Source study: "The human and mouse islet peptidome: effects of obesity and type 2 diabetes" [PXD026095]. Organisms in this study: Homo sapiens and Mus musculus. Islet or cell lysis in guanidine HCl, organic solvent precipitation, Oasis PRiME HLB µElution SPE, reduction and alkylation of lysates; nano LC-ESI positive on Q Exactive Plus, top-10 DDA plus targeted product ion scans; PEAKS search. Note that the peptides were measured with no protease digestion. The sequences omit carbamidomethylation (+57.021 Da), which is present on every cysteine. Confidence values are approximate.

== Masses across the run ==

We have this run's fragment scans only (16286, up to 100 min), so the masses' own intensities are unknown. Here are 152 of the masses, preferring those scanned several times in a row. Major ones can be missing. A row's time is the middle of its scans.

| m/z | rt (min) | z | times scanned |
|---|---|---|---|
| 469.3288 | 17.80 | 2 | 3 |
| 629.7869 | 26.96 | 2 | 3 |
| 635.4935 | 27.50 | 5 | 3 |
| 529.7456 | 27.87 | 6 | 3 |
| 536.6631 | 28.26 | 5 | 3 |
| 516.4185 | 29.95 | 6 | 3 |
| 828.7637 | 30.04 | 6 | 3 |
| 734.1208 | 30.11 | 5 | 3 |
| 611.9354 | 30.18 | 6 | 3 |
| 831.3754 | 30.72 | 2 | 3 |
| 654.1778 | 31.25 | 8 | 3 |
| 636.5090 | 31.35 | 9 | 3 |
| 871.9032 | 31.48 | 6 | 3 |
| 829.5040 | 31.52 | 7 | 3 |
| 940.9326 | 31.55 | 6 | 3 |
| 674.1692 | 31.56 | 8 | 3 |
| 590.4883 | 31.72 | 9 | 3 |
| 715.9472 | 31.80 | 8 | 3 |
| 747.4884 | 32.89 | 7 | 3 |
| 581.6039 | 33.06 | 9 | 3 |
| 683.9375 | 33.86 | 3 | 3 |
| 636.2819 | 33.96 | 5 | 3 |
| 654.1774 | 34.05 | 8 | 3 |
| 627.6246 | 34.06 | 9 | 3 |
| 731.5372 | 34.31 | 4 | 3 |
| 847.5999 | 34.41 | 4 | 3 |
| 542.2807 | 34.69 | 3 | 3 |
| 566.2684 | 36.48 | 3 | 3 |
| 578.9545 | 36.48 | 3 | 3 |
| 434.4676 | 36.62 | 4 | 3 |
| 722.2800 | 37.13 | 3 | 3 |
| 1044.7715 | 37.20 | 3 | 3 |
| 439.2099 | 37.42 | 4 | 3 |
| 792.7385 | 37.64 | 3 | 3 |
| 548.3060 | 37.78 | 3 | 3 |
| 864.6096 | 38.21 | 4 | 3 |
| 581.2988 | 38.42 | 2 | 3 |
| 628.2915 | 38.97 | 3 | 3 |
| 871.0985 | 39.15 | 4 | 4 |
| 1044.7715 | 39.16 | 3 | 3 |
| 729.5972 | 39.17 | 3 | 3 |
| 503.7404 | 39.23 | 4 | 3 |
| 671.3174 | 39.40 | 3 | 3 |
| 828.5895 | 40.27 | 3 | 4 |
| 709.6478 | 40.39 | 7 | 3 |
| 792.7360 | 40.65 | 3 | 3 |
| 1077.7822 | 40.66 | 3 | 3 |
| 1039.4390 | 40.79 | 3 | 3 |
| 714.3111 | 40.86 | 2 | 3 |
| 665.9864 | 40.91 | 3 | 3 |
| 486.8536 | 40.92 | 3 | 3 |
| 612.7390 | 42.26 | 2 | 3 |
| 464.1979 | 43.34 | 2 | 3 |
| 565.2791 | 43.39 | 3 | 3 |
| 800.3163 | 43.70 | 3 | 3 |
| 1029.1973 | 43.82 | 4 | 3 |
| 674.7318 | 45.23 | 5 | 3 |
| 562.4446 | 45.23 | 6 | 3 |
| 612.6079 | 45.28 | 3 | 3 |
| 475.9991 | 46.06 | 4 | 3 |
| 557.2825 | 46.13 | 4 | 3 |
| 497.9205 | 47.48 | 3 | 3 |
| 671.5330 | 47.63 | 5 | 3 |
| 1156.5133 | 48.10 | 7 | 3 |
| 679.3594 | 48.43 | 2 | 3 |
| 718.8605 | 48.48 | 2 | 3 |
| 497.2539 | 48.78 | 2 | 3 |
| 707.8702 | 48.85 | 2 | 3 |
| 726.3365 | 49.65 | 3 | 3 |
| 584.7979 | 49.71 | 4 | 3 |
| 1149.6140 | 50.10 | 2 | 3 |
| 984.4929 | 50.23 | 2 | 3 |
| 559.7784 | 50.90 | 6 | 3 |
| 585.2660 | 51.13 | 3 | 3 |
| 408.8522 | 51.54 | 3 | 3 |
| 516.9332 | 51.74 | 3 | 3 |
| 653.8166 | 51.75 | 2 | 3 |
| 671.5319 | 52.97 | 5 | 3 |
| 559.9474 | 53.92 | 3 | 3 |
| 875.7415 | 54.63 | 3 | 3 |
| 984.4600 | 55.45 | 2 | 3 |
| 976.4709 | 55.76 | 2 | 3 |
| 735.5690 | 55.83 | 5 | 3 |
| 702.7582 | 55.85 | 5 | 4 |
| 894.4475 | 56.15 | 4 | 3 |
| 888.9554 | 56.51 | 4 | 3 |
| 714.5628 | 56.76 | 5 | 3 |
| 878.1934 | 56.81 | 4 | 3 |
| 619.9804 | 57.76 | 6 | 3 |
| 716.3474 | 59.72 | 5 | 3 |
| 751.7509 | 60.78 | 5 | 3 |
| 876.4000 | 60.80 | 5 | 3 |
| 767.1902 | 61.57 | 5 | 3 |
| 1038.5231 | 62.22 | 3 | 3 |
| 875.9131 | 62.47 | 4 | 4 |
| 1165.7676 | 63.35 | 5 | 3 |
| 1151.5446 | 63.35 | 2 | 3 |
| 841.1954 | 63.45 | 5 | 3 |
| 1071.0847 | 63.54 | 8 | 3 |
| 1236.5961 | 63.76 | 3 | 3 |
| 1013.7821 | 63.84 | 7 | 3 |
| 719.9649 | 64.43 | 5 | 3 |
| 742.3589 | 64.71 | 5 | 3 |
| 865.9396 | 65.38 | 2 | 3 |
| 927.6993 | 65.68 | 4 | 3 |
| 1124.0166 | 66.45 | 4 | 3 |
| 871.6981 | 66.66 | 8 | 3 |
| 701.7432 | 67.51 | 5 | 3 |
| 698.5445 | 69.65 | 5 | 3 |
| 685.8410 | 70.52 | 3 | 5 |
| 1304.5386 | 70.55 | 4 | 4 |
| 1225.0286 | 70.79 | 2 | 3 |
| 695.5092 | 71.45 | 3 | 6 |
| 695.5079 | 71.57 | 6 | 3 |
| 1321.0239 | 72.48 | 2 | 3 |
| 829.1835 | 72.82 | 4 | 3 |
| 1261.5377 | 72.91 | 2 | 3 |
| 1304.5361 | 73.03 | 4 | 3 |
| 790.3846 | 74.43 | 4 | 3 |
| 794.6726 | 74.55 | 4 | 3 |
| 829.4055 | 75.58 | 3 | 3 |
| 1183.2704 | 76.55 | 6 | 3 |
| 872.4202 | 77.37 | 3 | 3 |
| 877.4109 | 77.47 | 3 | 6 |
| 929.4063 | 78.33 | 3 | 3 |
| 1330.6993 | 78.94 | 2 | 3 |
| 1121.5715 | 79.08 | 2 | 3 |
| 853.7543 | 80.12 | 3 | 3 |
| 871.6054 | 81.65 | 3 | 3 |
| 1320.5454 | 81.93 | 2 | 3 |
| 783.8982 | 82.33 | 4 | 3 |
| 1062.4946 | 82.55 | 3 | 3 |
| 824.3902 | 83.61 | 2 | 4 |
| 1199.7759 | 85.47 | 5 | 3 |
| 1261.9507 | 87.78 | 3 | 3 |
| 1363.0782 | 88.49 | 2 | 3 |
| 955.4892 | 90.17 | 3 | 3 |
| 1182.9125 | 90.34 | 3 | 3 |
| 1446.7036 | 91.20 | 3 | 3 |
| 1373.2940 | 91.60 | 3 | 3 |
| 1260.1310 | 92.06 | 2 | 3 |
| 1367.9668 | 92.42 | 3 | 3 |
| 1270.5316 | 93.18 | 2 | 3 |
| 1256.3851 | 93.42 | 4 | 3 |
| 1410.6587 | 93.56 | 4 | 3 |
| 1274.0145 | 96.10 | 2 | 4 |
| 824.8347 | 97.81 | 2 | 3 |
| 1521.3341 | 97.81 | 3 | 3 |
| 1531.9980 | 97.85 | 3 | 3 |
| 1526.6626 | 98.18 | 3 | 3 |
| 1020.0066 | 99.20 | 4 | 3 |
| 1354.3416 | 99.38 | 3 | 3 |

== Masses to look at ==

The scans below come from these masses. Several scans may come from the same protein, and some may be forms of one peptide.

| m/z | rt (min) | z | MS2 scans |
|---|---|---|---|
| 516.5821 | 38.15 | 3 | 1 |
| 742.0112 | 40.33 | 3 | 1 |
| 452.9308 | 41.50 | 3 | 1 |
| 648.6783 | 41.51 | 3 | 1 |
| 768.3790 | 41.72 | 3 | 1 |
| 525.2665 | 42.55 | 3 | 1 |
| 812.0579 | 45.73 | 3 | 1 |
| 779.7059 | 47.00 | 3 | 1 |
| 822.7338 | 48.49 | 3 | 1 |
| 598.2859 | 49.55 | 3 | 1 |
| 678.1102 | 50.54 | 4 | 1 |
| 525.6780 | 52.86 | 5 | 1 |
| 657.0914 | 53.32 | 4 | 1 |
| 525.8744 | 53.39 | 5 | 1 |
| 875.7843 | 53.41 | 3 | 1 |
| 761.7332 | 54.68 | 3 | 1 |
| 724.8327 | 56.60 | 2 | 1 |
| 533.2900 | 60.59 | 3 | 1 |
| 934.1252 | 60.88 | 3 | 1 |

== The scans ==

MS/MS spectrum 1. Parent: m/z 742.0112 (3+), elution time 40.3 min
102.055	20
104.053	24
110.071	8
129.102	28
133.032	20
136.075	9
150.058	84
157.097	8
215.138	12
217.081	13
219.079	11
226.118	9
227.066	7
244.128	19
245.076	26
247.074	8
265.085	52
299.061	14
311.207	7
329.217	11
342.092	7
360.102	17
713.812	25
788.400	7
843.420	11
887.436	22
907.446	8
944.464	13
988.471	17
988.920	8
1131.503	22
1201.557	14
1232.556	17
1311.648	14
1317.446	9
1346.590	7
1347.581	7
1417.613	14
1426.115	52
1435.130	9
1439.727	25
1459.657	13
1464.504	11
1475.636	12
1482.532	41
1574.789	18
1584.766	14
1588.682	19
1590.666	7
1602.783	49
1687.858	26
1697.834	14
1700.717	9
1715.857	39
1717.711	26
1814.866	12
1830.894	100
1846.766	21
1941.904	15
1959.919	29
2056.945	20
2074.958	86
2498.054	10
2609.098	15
Top candidate: VGSLKNEDTPNRQYLDEDM 99%
From: Secretogranin-2 (Scg2, Q03517, Mus musculus)
Assigned peaks: imm E at 102.055, imm M at 104.053, a2 at 129.102, imm Y at 136.075, y1 at 150.058, b2 at 157.097, internal DT at 217.081, b3-18 at 226.118, internal ED-18 at 227.066, b3 at 244.128, internal ED at 245.076, y2-18 at 247.074, y2 at 265.085, internal SLK-18 at 311.207, internal SLK at 329.217, internal DED-18 at 342.092, internal DED at 360.102, b8 at 843.420, b16-17^2 at 907.446, b9 at 944.464, b12 at 1311.648, b13 at 1439.727, a14 at 1574.789, b14-18 at 1584.766, b14 at 1602.783, b15 at 1715.857, b16 at 1830.894, b17 at 1959.919, b18-18 at 2056.945, b18 at 2074.958

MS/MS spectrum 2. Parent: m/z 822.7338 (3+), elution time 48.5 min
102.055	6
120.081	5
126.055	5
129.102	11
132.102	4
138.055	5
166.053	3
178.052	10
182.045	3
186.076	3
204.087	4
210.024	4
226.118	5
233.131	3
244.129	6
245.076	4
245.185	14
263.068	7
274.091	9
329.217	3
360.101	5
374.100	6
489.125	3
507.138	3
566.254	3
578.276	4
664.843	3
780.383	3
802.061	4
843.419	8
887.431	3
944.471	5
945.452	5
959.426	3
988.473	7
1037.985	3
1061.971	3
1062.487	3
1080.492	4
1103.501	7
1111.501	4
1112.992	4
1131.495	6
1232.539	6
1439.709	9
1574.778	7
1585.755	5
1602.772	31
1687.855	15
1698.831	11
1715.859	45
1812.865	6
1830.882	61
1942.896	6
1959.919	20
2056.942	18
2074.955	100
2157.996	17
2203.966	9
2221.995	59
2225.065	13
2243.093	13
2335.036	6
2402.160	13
Relative to scan 1, this peptide measures about 242.17 Da heavier. Shared peaks include that scan's b8, b9, b13, b14, b15, b16, b17 and b18.
Top candidate: VGSLKNEDTPNRQYLDEDM[Oxidation]LL 99%
From: Secretogranin-2 (Scg2, Q03517, Mus musculus)
Assigned peaks: imm E at 102.055, a2 at 129.102, y1 at 132.102, b3-18 at 226.118, b3 at 244.129, internal ED at 245.076, y2 at 245.185, internal DM[Oxidation] at 263.068, internal SLK at 329.217, internal DED at 360.101, internal DEDM[Oxidation] at 507.138, b11^2 at 578.276, b8 at 843.419, b9 at 944.471, b18^2 at 1037.985, y18-17^2 at 1103.501, b19^2 at 1111.501, b13 at 1439.709, a14 at 1574.778, b14-17 at 1585.755, b14 at 1602.772, b15-17 at 1698.831, b15 at 1715.859, b16-18 at 1812.865, b16 at 1830.882, b17-17 at 1942.896, b17 at 1959.919, b18-18 at 2056.942, b18 at 2074.955, b19-64 at 2157.996, b19-18 at 2203.966, b19 at 2221.995

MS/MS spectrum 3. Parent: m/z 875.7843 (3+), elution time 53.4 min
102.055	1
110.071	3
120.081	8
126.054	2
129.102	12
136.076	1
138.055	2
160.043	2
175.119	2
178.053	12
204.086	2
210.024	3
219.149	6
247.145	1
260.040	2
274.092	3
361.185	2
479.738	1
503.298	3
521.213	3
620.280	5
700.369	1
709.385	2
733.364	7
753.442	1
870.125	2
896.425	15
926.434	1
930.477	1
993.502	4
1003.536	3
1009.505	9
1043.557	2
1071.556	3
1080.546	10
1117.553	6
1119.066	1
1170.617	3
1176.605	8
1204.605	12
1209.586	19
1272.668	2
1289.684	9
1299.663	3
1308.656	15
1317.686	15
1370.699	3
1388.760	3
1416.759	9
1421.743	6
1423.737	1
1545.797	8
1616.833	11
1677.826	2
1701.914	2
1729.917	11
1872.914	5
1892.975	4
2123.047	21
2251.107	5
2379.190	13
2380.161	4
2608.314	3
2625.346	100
Top candidate: FVKQHLCGPHLVEALYLVCGER 99%
From: Insulin-1 (Ins1, P01325, Mus musculus)
Assigned peaks: imm E at 102.055, imm H at 110.071, imm F at 120.081, imm Y at 136.076, y1 at 175.119, a2 at 219.149, b2 at 247.145, y3 at 361.185, b4 at 503.298, y4 at 521.213, y5 at 620.280, b12-17^2 at 700.369, y6 at 733.364, b6 at 753.442, y7 at 896.425, y17^2 at 993.502, b17^2 at 1003.536, y8 at 1009.505, y9 at 1080.546, y19-17^2 at 1117.553, a10 at 1176.605, b10 at 1204.605, y10 at 1209.586, a11 at 1289.684, b11-18 at 1299.663, y11 at 1308.656, b11 at 1317.686, a12 at 1388.760, b12 at 1416.759, y12 at 1421.743, b13 at 1545.797, b14 at 1616.833, a15 at 1701.914, b15 at 1729.917, y16 at 1872.914, b16 at 1892.975, y18 at 2123.047, y19 at 2251.107, y20 at 2379.190, precursor at 2625.346

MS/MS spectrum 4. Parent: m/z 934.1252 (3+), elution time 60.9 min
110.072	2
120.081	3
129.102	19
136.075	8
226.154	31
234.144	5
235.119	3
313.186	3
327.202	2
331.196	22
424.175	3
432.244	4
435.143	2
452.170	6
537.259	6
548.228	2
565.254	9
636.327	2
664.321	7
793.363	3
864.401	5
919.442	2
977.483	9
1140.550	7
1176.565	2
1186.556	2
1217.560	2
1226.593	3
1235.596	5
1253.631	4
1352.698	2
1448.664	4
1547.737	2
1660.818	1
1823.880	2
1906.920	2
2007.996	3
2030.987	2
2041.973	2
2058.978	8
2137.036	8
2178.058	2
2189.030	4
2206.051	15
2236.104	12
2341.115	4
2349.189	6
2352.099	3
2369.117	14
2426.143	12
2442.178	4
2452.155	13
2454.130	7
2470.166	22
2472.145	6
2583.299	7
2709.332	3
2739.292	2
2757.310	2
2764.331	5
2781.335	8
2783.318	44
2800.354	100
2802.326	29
Top candidate: CGPHLVEALYLVCGERGFFYTPKS 99%
From: Insulin-1 (Ins1, P01325, Mus musculus)
Assigned peaks: imm H at 110.072, imm F at 120.081, imm Y at 136.075, internal PK at 226.154, y2 at 234.144, internal PH at 235.119, y3-18 at 313.186, internal TPK at 327.202, y3 at 331.196, a4 at 424.175, y4 at 432.244, b4 at 452.170, a5 at 537.259, b5 at 565.254, a6 at 636.327, b6 at 664.321, b7 at 793.363, b8 at 864.401, b16-17^2 at 919.442, b9 at 977.483, b10 at 1140.550, b11 at 1253.631, b12 at 1352.698, y12 at 1448.664, y13 at 1547.737, y14 at 1660.818, y15 at 1823.880, y17 at 2007.996, a18 at 2030.987, b18-17 at 2041.973, b18 at 2058.978, y18 at 2137.036, a19 at 2178.058, b19-17 at 2189.030, b19 at 2206.051, y19 at 2236.104, a20 at 2341.115, y20 at 2349.189, b20-17 at 2352.099, b20 at 2369.117, a21 at 2442.178, b21-18 at 2452.155, b21 at 2470.166, y22 at 2583.299, precursor at 2800.354

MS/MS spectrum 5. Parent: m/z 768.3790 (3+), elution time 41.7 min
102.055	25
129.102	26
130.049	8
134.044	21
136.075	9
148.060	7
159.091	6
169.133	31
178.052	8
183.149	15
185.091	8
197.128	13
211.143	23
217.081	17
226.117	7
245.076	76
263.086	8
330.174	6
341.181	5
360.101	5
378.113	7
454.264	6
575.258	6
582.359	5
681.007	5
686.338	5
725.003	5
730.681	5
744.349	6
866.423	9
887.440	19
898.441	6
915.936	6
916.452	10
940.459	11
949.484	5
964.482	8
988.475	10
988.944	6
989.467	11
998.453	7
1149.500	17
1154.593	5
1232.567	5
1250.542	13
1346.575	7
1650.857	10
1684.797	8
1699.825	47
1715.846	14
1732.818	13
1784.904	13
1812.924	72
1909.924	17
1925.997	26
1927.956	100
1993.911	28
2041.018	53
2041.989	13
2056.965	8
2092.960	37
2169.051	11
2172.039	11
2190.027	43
Top candidate: IPVGSLKNEDTPNRQYLDED 99%
From: Secretogranin-2 (Scg2, Q03517, Mus musculus)
Assigned peaks: imm E at 102.055, y1 at 134.044, imm Y at 136.075, internal PV-28 at 169.133, a2 at 183.149, internal PV at 197.128, b2 at 211.143, internal DT at 217.081, y2-18 at 245.076, y2 at 263.086, internal PVGS at 341.181, y3-18 at 360.101, y3 at 378.113, b5 at 454.264, y9^2 at 575.258, internal PVGSLK at 582.359, y19^3 at 730.681, b16-17^2 at 898.441, y17-17^2 at 988.944, y9 at 1149.500, b11 at 1154.593, y10-18 at 1232.567, y10 at 1250.542, b16 at 1812.924, b17 at 1925.997, y17 at 1993.911, b18 at 2041.018, y18 at 2092.960, y19-18 at 2172.039, y19 at 2190.027

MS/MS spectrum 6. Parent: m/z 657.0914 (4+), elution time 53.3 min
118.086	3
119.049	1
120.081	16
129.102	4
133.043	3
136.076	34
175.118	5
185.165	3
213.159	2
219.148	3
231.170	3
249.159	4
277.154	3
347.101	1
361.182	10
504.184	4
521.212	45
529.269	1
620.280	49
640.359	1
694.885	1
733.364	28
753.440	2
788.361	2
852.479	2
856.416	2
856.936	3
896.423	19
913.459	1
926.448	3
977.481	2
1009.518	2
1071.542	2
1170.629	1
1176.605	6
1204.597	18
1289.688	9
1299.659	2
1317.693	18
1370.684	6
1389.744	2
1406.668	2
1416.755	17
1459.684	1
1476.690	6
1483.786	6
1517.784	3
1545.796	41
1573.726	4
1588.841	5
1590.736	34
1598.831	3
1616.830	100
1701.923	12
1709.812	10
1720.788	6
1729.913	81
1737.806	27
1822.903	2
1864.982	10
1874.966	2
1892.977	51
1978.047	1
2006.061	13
Same neutral mass as scan 3, in a different charge state and at about the same time. Recurring here: that scan's b16, y1, y3, y4, y5, y6, y7 and y8.
Top candidate: FVKQHLCGPHLVEALYLVCGER 99%
From: Insulin-1 (Ins1, P01325, Mus musculus)
Assigned peaks: imm F at 120.081, imm C(cam) at 133.043, imm Y at 136.076, y1 at 175.118, internal LV-28 at 185.165, internal LV at 213.159, a2 at 219.148, internal LY-28 at 249.159, internal LY at 277.154, internal CGE at 347.101, y3 at 361.182, y4-17 at 504.184, y4 at 521.212, y5 at 620.280, b5 at 640.359, y6 at 733.364, b6 at 753.440, y15^2 at 856.936, y7 at 896.423, y8 at 1009.518, a10 at 1176.605, b10 at 1204.597, a11 at 1289.688, b11 at 1317.693, b12 at 1416.755, b13 at 1545.796, a14 at 1588.841, b14-18 at 1598.831, b14 at 1616.830, a15 at 1701.923, b15 at 1729.913, a16 at 1864.982, b16-18 at 1874.966, b16 at 1892.977, b17 at 2006.061

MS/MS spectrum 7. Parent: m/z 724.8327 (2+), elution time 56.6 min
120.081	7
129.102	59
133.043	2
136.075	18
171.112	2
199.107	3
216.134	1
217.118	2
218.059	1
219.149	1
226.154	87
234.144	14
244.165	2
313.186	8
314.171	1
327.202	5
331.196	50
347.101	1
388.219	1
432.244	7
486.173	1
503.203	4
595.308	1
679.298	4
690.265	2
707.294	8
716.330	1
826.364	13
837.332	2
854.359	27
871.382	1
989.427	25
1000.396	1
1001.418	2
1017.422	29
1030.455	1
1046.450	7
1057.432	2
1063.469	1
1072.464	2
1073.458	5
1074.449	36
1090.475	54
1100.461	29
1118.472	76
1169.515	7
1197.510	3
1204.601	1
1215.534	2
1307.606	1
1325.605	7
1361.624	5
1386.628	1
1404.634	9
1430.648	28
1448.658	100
Compared with scan 4, this peptide measures about 1351.70 Da lighter. Recurring here: that scan's y2, y3 and y4. Shifted by that mass: scan 4's b19 to 854.359 (b7 here), b20 to 1017.422 (b8 here), b21 to 1118.472 (b9 here).
Top candidate: CGERGFFYTPKS 99%
From: Insulin-1 (Ins1, P01325, Mus musculus)
Assigned peaks: imm F at 120.081, a1 at 133.043, imm Y at 136.075, y2-18 at 216.134, y2-17 at 217.118, b2 at 218.059, y2 at 234.144, y3-18 at 313.186, y3-17 at 314.171, internal TPK at 327.202, y3 at 331.196, b3 at 347.101, y4 at 432.244, b4-17 at 486.173, b4 at 503.203, y5 at 595.308, a6 at 679.298, b6-17 at 690.265, b6 at 707.294, a7 at 826.364, b7-17 at 837.332, b7 at 854.359, a8 at 989.427, b8-17 at 1000.396, b8 at 1017.422, a9 at 1090.475, b9-18 at 1100.461, b9 at 1118.472, b10-18 at 1197.510, b11-18 at 1325.605, precursor at 1448.658

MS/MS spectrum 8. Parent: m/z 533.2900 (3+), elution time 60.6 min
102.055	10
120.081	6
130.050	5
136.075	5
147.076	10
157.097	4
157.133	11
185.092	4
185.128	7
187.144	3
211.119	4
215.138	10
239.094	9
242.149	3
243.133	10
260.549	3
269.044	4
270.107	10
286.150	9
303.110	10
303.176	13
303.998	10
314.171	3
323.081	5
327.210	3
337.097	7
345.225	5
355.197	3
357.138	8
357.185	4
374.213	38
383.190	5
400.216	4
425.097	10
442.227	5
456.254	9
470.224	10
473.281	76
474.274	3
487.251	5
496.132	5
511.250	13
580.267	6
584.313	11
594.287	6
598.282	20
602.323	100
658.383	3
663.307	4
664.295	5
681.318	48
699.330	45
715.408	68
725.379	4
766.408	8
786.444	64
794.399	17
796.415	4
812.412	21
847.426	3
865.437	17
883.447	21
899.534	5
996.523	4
Top candidate: SPGDLQTLALEVARQ 99%
From: Insulin-1 (Ins1, P01325, Mus musculus)
Assigned peaks: imm E at 102.055, y1-17 at 130.050, y1 at 147.076, a2 at 157.097, internal LA-28 at 157.133, b2 at 185.092, internal LA at 185.128, internal TL-28 at 187.144, internal TL at 215.138, internal LQ at 242.149, internal LE at 243.133, internal PGD at 270.107, y2-17 at 286.150, y2 at 303.176, internal ALE at 314.171, internal VAR at 327.210, b4 at 357.138, y3-17 at 357.185, y3 at 374.213, internal PGDL at 383.190, a5 at 442.227, y4-17 at 456.254, b5 at 470.224, y4 at 473.281, internal PGDLQ at 511.250, b6-18 at 580.267, y5-18 at 584.313, b6 at 598.282, y5 at 602.323, b7-18 at 681.318, b7 at 699.330, y6 at 715.408, y7 at 786.444, b8-18 at 794.399, b8 at 812.412, b9-18 at 865.437, b9 at 883.447, y8 at 899.534, b10 at 996.523

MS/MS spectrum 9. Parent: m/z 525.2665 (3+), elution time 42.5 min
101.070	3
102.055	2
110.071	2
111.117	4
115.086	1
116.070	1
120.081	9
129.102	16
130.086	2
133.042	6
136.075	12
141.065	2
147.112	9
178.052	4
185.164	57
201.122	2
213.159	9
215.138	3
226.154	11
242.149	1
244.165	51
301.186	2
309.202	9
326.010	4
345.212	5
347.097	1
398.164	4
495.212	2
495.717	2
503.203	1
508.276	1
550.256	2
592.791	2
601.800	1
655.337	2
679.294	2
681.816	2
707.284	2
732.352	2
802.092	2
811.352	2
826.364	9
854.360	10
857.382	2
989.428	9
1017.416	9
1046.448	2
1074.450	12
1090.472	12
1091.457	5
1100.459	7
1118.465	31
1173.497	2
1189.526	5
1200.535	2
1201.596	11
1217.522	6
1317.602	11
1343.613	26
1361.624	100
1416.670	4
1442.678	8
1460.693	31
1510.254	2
Top candidate: LVCGERGFFYTPK 99%
From: Insulin-1 (Ins1, P01325, Mus musculus) (or a close relative)
Assigned peaks: imm E at 102.055, imm F at 120.081, y1-18 at 129.102, y1-17 at 130.086, imm C(cam) at 133.042, imm Y at 136.075, y1 at 147.112, a2 at 185.164, b2 at 213.159, y2-18 at 226.154, y2 at 244.165, y3 at 345.212, internal CGER at 503.203, y4 at 508.276, y10-17^2 at 592.791, y5 at 655.337, y10 at 1201.596, y11-18 at 1343.613, y11 at 1361.624, y12-18 at 1442.678, y12 at 1460.693

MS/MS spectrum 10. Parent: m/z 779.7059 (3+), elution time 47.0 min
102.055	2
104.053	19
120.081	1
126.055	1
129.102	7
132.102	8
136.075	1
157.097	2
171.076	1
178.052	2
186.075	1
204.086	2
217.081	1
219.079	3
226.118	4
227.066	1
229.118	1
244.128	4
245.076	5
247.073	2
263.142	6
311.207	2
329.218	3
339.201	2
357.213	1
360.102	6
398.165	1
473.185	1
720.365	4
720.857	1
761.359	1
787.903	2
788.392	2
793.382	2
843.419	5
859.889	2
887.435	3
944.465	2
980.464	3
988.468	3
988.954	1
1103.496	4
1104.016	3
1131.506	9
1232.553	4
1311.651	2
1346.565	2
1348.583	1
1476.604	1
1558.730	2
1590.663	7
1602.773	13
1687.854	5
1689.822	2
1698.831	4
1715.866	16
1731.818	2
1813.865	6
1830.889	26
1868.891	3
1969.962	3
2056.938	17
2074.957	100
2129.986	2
Against scan 1, the neutral mass is about 113.08 Da heavier. Shared peaks include that scan's b3, b8, b9, b12, b14, b15, b16 and b18. Moved by the same mass: that scan's y1 to 263.142 (y2 here).
Top candidate: VGSLKNEDTPNRQYLDEDML 99%
From: Secretogranin-2 (Scg2, Q03517, Mus musculus)
Assigned peaks: imm E at 102.055, imm M at 104.053, a2 at 129.102, y1 at 132.102, imm Y at 136.075, b2 at 157.097, internal DT at 217.081, internal DM-28 at 219.079, b3-18 at 226.118, internal ED-18 at 227.066, internal LD at 229.118, b3 at 244.128, internal ED at 245.076, internal DM at 247.073, y2 at 263.142, a4 at 329.218, b4-18 at 339.201, b4 at 357.213, internal DED at 360.102, internal LDED at 473.185, b13^2 at 720.365, b14-17^2 at 793.382, b8 at 843.419, b9 at 944.465, b17^2 at 980.464, b19^2 at 1103.496, b12 at 1311.651, b14 at 1602.773, b15-17 at 1698.831, b15 at 1715.866, b16-17 at 1813.865, b16 at 1830.889, b18-18 at 2056.938, b18 at 2074.957

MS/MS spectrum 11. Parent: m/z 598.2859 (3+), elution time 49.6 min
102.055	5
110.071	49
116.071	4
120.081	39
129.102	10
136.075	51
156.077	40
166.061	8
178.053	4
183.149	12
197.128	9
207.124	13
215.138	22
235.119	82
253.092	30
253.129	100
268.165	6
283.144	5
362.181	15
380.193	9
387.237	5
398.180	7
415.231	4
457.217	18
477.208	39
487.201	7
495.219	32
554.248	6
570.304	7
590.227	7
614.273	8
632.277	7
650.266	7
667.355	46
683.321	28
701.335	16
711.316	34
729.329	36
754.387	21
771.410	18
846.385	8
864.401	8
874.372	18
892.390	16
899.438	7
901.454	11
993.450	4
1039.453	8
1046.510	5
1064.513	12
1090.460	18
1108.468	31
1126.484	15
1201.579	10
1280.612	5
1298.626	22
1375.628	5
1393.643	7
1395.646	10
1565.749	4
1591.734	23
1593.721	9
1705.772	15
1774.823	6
Top candidate: ELHDPHYFSPIGFPH 99%
From: Clusterin (Clu, Q06890, Mus musculus)
Assigned peaks: a1 at 102.055, imm H at 110.071, imm F at 120.081, imm Y at 136.075, y1 at 156.077, a2 at 215.138, y2-18 at 235.119, internal HD at 253.092, y2 at 253.129, internal PIG at 268.165, b3-18 at 362.181, b3 at 380.193, internal PHY at 398.180, internal PIGF at 415.231, y4 at 457.217, b4-18 at 477.208, internal HDPH at 487.201, b4 at 495.219, y5 at 570.304, internal PHYFS at 632.277, y6 at 667.355, a6 at 701.335, b6-18 at 711.316, b6 at 729.329, y7 at 754.387, a7 at 864.401, b7-18 at 874.372, b7 at 892.390, y8 at 901.454, b8 at 1039.453, y9-18 at 1046.510, y9 at 1064.513, b9-18 at 1108.468, b9 at 1126.484, y10 at 1201.579, y11-18 at 1280.612, y11 at 1298.626, b12-18 at 1375.628, b12 at 1393.643, y12-18 at 1395.646

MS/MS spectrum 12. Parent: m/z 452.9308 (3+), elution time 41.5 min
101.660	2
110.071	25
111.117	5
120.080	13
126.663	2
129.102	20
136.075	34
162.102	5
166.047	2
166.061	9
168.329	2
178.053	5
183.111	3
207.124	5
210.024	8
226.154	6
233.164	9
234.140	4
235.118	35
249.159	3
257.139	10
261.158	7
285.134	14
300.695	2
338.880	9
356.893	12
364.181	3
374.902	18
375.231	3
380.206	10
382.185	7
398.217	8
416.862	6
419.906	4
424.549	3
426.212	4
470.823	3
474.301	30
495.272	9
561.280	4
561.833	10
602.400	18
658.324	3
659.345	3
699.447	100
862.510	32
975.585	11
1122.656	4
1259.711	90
Top candidate: PHFLYPKSRLV 98%
From: Clusterin (Clu, Q06890, Mus musculus)
Assigned peaks: imm H at 110.071, imm F at 120.080, imm Y at 136.075, a2 at 207.124, internal PK at 226.154, internal FL-28 at 233.164, b2 at 235.118, internal HF-28 at 257.139, internal FL at 261.158, internal HF at 285.134, b3-18 at 364.181, b3 at 382.185, internal HFL at 398.217, y4 at 474.301, b4 at 495.272, internal HFLY at 561.280, y9^2 at 561.833, y5 at 602.400, b5 at 658.324, y6 at 699.447, y7 at 862.510, y8 at 975.585, y9 at 1122.656, y10 at 1259.711

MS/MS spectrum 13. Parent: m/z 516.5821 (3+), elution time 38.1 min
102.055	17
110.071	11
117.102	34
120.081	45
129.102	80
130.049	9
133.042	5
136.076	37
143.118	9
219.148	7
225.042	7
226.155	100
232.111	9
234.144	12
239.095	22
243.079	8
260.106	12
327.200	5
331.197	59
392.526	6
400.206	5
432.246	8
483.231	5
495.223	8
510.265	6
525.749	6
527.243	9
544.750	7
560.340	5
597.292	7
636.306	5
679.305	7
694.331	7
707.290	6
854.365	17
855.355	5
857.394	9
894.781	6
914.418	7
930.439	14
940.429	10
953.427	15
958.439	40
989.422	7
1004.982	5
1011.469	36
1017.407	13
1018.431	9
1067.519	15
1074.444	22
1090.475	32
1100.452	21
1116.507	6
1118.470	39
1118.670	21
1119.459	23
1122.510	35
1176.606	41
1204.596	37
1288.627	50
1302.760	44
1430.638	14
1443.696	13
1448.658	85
Against scan 7, this peptide measures about 99.07 Da heavier. Recurring here: that scan's y2, y3 and y4. Moved by the same mass: scan 7's b7 to 953.427 (b8 here).
Top candidate: VCGERGFFYTPKS 99%
From: Insulin-1 (Ins1, P01325, Mus musculus)
Assigned peaks: imm E at 102.055, imm F at 120.081, imm C(cam) at 133.042, imm Y at 136.076, a2 at 232.111, y2 at 234.144, b2 at 260.106, internal TPK at 327.200, y3 at 331.197, y4 at 432.246, y11-17^2 at 636.306, b8 at 953.427, y11 at 1288.627, y12-18 at 1430.638, y12 at 1448.658

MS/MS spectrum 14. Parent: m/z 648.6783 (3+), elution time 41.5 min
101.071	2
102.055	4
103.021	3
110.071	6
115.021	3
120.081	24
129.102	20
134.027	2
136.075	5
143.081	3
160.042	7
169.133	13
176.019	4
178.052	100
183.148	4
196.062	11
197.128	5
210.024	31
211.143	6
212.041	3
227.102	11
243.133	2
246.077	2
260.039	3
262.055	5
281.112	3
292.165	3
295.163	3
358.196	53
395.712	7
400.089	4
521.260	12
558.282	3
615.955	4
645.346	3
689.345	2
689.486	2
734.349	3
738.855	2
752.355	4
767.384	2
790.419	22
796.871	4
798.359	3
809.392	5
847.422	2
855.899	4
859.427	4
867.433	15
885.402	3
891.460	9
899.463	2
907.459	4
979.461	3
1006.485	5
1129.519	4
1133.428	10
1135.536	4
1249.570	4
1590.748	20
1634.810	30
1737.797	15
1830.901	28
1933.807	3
Compared with scan 5, the neutral mass is about 359.10 Da lighter. Shared peaks include scan 5's b2. Shifted by that mass, divided by the ion's charge: that scan's y9^2 to 395.712 (y6^2 here), y10 to 891.460 (y7 here), y17 to 1634.810 (y14 here), y19 to 1830.901 (y16 here).
Top candidate: IPVGSLKNEDTPNRQYL 99%
From: Secretogranin-2 (Scg2, Q03517, Mus musculus)
Assigned peaks: imm Q at 101.071, imm E at 102.055, imm Y at 136.075, a2 at 183.148, b2 at 211.143, y2 at 295.163, y6^2 at 395.712, y11^2 at 689.345, y6 at 790.419, y14-17^2 at 809.392, y15^2 at 867.433, y7 at 891.460, y16-17^2 at 907.459, y8 at 1006.485, y9 at 1135.536, y10 at 1249.570, y14 at 1634.810, y16 at 1830.901

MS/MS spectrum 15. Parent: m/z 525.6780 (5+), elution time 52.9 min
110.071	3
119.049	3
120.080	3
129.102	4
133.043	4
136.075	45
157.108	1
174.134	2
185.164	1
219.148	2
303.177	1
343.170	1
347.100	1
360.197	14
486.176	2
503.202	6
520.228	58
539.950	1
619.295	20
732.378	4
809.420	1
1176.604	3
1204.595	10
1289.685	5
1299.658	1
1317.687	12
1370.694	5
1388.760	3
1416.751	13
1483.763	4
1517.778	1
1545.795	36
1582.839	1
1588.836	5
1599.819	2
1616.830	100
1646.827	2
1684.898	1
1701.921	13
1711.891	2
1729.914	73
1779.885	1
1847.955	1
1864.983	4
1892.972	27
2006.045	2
Relative to scan 3, the neutral mass is about 0.98 Da lighter. The peaks in common include that scan's b10, b11, b12, b13, b14, b15 and b16. Moved by the same mass: scan 3's y4 to 520.228, y5 to 619.295, y6 to 732.378.
Top candidate: FVKQHLCGPHLVEALYLVCGER-[Amidated] 99%
From: Insulin-1 (Ins1, P01325, Mus musculus)
Assigned peaks: imm H at 110.071, imm F at 120.080, imm C(cam) at 133.043, imm Y at 136.075, y1-17 at 157.108, y1 at 174.134, a2 at 219.148, y2 at 303.177, y3-17 at 343.170, internal CGE at 347.100, y3 at 360.197, y4-17 at 503.202, y4 at 520.228, y5 at 619.295, y6 at 732.378, a10 at 1176.604, b10 at 1204.595, a11 at 1289.685, b11 at 1317.687, a12 at 1388.760, b12 at 1416.751, b13 at 1545.795, a14 at 1588.836, b14 at 1616.830, a15 at 1701.921, y15 at 1711.891, b15 at 1729.914, a16 at 1864.983, b16 at 1892.972, b17 at 2006.045

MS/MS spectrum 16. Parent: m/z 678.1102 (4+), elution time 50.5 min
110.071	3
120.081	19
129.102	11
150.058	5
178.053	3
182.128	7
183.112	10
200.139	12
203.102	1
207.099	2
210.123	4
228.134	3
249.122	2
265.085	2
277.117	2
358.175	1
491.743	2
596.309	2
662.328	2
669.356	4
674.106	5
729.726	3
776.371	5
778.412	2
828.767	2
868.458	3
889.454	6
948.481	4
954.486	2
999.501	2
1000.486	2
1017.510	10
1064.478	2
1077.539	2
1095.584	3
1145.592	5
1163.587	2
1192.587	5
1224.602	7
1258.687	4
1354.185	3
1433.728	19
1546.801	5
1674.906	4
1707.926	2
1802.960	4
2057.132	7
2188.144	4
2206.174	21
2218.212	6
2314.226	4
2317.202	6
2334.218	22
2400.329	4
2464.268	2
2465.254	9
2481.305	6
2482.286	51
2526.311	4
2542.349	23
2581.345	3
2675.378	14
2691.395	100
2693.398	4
Top candidate: QVFEGQNRIHLEIKQLNRQLDM 99%
From: Protein ERGIC-53 (Lman1, Q9D0F3, Mus musculus)
Assigned peaks: imm H at 110.071, imm F at 120.081, y1 at 150.058, a2 at 200.139, b2-18 at 210.123, b2 at 228.134, internal FE-28 at 249.122, y2 at 265.085, internal FE at 277.117, b3-17 at 358.175, b10-18^2 at 596.309, y5 at 662.328, y6 at 776.371, y7 at 889.454, y8-18 at 999.501, y8-17 at 1000.486, y8 at 1017.510, y9 at 1145.592, b10-17 at 1192.587, y10 at 1258.687, b12-18 at 1433.728, b13-18 at 1546.801, b14-18 at 1674.906, b15-18 at 1802.960, y18-18 at 2188.144, y18 at 2206.174, b19-18 at 2314.226, y19-18 at 2317.202, y20-18 at 2464.268, y20-17 at 2465.254, y20 at 2482.286, b21-18 at 2542.349, y21 at 2581.345

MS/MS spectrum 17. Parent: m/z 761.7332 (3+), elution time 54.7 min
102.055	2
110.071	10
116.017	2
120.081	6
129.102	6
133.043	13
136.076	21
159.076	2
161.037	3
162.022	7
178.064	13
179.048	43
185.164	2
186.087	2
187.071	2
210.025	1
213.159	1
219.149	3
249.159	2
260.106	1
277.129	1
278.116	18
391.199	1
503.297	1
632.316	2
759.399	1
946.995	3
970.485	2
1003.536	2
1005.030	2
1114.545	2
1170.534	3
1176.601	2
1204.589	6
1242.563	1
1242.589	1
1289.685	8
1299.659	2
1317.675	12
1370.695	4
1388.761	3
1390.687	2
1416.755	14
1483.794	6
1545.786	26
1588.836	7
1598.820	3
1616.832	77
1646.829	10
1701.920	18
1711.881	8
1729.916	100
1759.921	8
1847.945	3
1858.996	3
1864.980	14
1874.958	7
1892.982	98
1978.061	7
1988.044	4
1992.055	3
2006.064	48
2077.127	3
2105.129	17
Against scan 3, the neutral mass is about 342.15 Da lighter. Recurring here: that scan's b10, b11, b12, b13, b14, b15, b16 and b17^2.
Top candidate: FVKQHLCGPHLVEALYLVC 99%
From: Insulin-1 (Ins1, P01325, Mus musculus)
Assigned peaks: imm E at 102.055, imm H at 110.071, imm F at 120.081, imm C(cam) at 133.043, imm Y at 136.076, y1-18 at 161.037, y1 at 179.048, internal LV-28 at 185.164, internal LV at 213.159, a2 at 219.149, y2-18 at 260.106, y2 at 278.116, y3 at 391.199, b4 at 503.297, b16^2 at 946.995, b8 at 970.485, b17^2 at 1003.536, a10 at 1176.601, b10 at 1204.589, a11 at 1289.685, b11 at 1317.675, y12 at 1370.695, a12 at 1388.761, b12 at 1416.755, b13 at 1545.786, a14 at 1588.836, b14-18 at 1598.820, b14 at 1616.832, a15 at 1701.920, b15 at 1729.916, a16 at 1864.980, b16-18 at 1874.958, b16 at 1892.982, a17 at 1978.061, b17-18 at 1988.044, b17 at 2006.064, a18 at 2077.127, b18 at 2105.129

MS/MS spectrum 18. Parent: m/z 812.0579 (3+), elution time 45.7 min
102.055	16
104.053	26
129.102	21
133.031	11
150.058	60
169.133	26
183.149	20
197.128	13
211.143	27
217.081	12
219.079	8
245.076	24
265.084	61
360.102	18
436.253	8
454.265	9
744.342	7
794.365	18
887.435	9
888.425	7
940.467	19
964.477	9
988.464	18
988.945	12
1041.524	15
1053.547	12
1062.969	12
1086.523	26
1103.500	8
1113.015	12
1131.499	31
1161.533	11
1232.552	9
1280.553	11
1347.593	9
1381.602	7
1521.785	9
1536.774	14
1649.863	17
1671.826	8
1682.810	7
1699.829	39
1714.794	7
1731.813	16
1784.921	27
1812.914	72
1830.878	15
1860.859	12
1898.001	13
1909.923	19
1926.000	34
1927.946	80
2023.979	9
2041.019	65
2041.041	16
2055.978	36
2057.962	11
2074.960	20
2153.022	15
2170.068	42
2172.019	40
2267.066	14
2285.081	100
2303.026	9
Against scan 5, this peptide measures about 131.04 Da heavier. Shared peaks include that scan's b2, b5, b16, b17 and b18. Shifted by that mass: that scan's y1 to 265.084 (y2 here), y9 to 1280.553 (y10 here), y10 to 1381.602 (y11 here).
Top candidate: IPVGSLKNEDTPNRQYLDEDM 99%
From: Secretogranin-2 (Scg2, Q03517, Mus musculus)
Assigned peaks: imm E at 102.055, imm M at 104.053, y1 at 150.058, internal PV-28 at 169.133, a2 at 183.149, internal PV at 197.128, b2 at 211.143, internal DT at 217.081, internal ED at 245.076, y2 at 265.084, internal DED at 360.102, b5-18 at 436.253, b5 at 454.265, b10 at 1053.547, y18^2 at 1062.969, y19-18^2 at 1103.500, y10 at 1280.553, y11 at 1381.602, b14 at 1521.785, b15 at 1649.863, a16 at 1784.921, b16 at 1812.914, a17 at 1898.001, b17 at 1926.000, b18-17 at 2023.979, b18 at 2041.041, b19-17 at 2153.022, b19 at 2170.068, b20-18 at 2267.066, b20 at 2285.081, y20-18 at 2303.026

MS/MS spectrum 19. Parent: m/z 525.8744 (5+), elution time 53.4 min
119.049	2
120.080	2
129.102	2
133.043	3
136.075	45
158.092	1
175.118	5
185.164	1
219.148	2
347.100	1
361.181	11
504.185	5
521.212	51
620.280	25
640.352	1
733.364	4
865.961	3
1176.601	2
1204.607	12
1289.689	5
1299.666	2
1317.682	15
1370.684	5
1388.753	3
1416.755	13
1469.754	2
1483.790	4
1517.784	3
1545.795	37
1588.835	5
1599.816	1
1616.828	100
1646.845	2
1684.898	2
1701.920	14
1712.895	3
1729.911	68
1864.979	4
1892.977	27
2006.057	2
The same neutral mass as scan 6, at another charge and at about the same time. Shared peaks include scan 6's b15, b16, b17, y1, y3, y4, y5 and y6.
Top candidate: FVKQHLCGPHLVEALYLVCGER 99%
From: Insulin-1 (Ins1, P01325, Mus musculus)
Assigned peaks: imm F at 120.080, imm C(cam) at 133.043, imm Y at 136.075, y1-17 at 158.092, y1 at 175.118, a2 at 219.148, internal CGE at 347.100, y3 at 361.181, y4-17 at 504.185, y4 at 521.212, y5 at 620.280, b5 at 640.352, y6 at 733.364, a10 at 1176.601, b10 at 1204.607, a11 at 1289.689, b11-18 at 1299.666, b11 at 1317.682, a12 at 1388.753, b12 at 1416.755, b13 at 1545.795, a14 at 1588.835, b14-17 at 1599.816, b14 at 1616.828, a15 at 1701.920, b15 at 1729.911, a16 at 1864.979, b16 at 1892.977, b17 at 2006.057

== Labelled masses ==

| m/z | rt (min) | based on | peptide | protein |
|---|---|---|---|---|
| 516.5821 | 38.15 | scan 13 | VCGERGFFYTPKS | Ins1 |
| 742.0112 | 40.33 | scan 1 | VGSLKNEDTPNRQYLDEDM | Scg2 |
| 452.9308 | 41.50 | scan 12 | PHFLYPKSRLV | Clu |
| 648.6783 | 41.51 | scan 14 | IPVGSLKNEDTPNRQYL | Scg2 |
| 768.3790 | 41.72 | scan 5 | IPVGSLKNEDTPNRQYLDED | Scg2 |
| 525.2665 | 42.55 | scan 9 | LVCGERGFFYTPK | Ins1 (or a close relative) |
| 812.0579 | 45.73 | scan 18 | IPVGSLKNEDTPNRQYLDEDM | Scg2 |
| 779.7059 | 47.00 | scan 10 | VGSLKNEDTPNRQYLDEDML | Scg2 |
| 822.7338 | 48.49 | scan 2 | VGSLKNEDTPNRQYLDEDM[Oxidation]LL | Scg2 |
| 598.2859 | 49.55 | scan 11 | ELHDPHYFSPIGFPH | Clu |
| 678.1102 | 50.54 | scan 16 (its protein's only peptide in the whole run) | QVFEGQNRIHLEIKQLNRQLDM | Lman1 (rests on one peptide) |
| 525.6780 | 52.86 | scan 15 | FVKQHLCGPHLVEALYLVCGER-[Amidated] | Ins1 |
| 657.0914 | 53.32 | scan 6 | FVKQHLCGPHLVEALYLVCGER | Ins1 |
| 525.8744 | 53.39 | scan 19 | FVKQHLCGPHLVEALYLVCGER | Ins1 |
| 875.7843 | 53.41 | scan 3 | FVKQHLCGPHLVEALYLVCGER | Ins1 |
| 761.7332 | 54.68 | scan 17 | FVKQHLCGPHLVEALYLVC | Ins1 |
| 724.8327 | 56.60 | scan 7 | CGERGFFYTPKS | Ins1 |
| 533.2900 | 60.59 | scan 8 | SPGDLQTLALEVARQ | Ins1 |
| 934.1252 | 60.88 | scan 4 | CGPHLVEALYLVCGERGFFYTPKS | Ins1 |

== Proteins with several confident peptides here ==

- Scans 1, 2, 5, 10, 14 and 18: 6 peptides of Secretogranin-2 (Scg2, Q03517, Mus musculus). These scans cover residues 569-591 of its 617 residues.
- Scans 3, 4, 6, 7, 8, 9, 13, 15, 17 and 19: 7 peptides of Insulin-1 (Ins1, P01325, Mus musculus). These scans cover residues 25-54 and 71-85 of its 108 residues. 1 of the peptides could also come from a close relative.
- Scans 11 and 12: 2 peptides of Clusterin (Clu, Q06890, Mus musculus). These scans cover residues 198-212 and 215-225 of its 448 residues.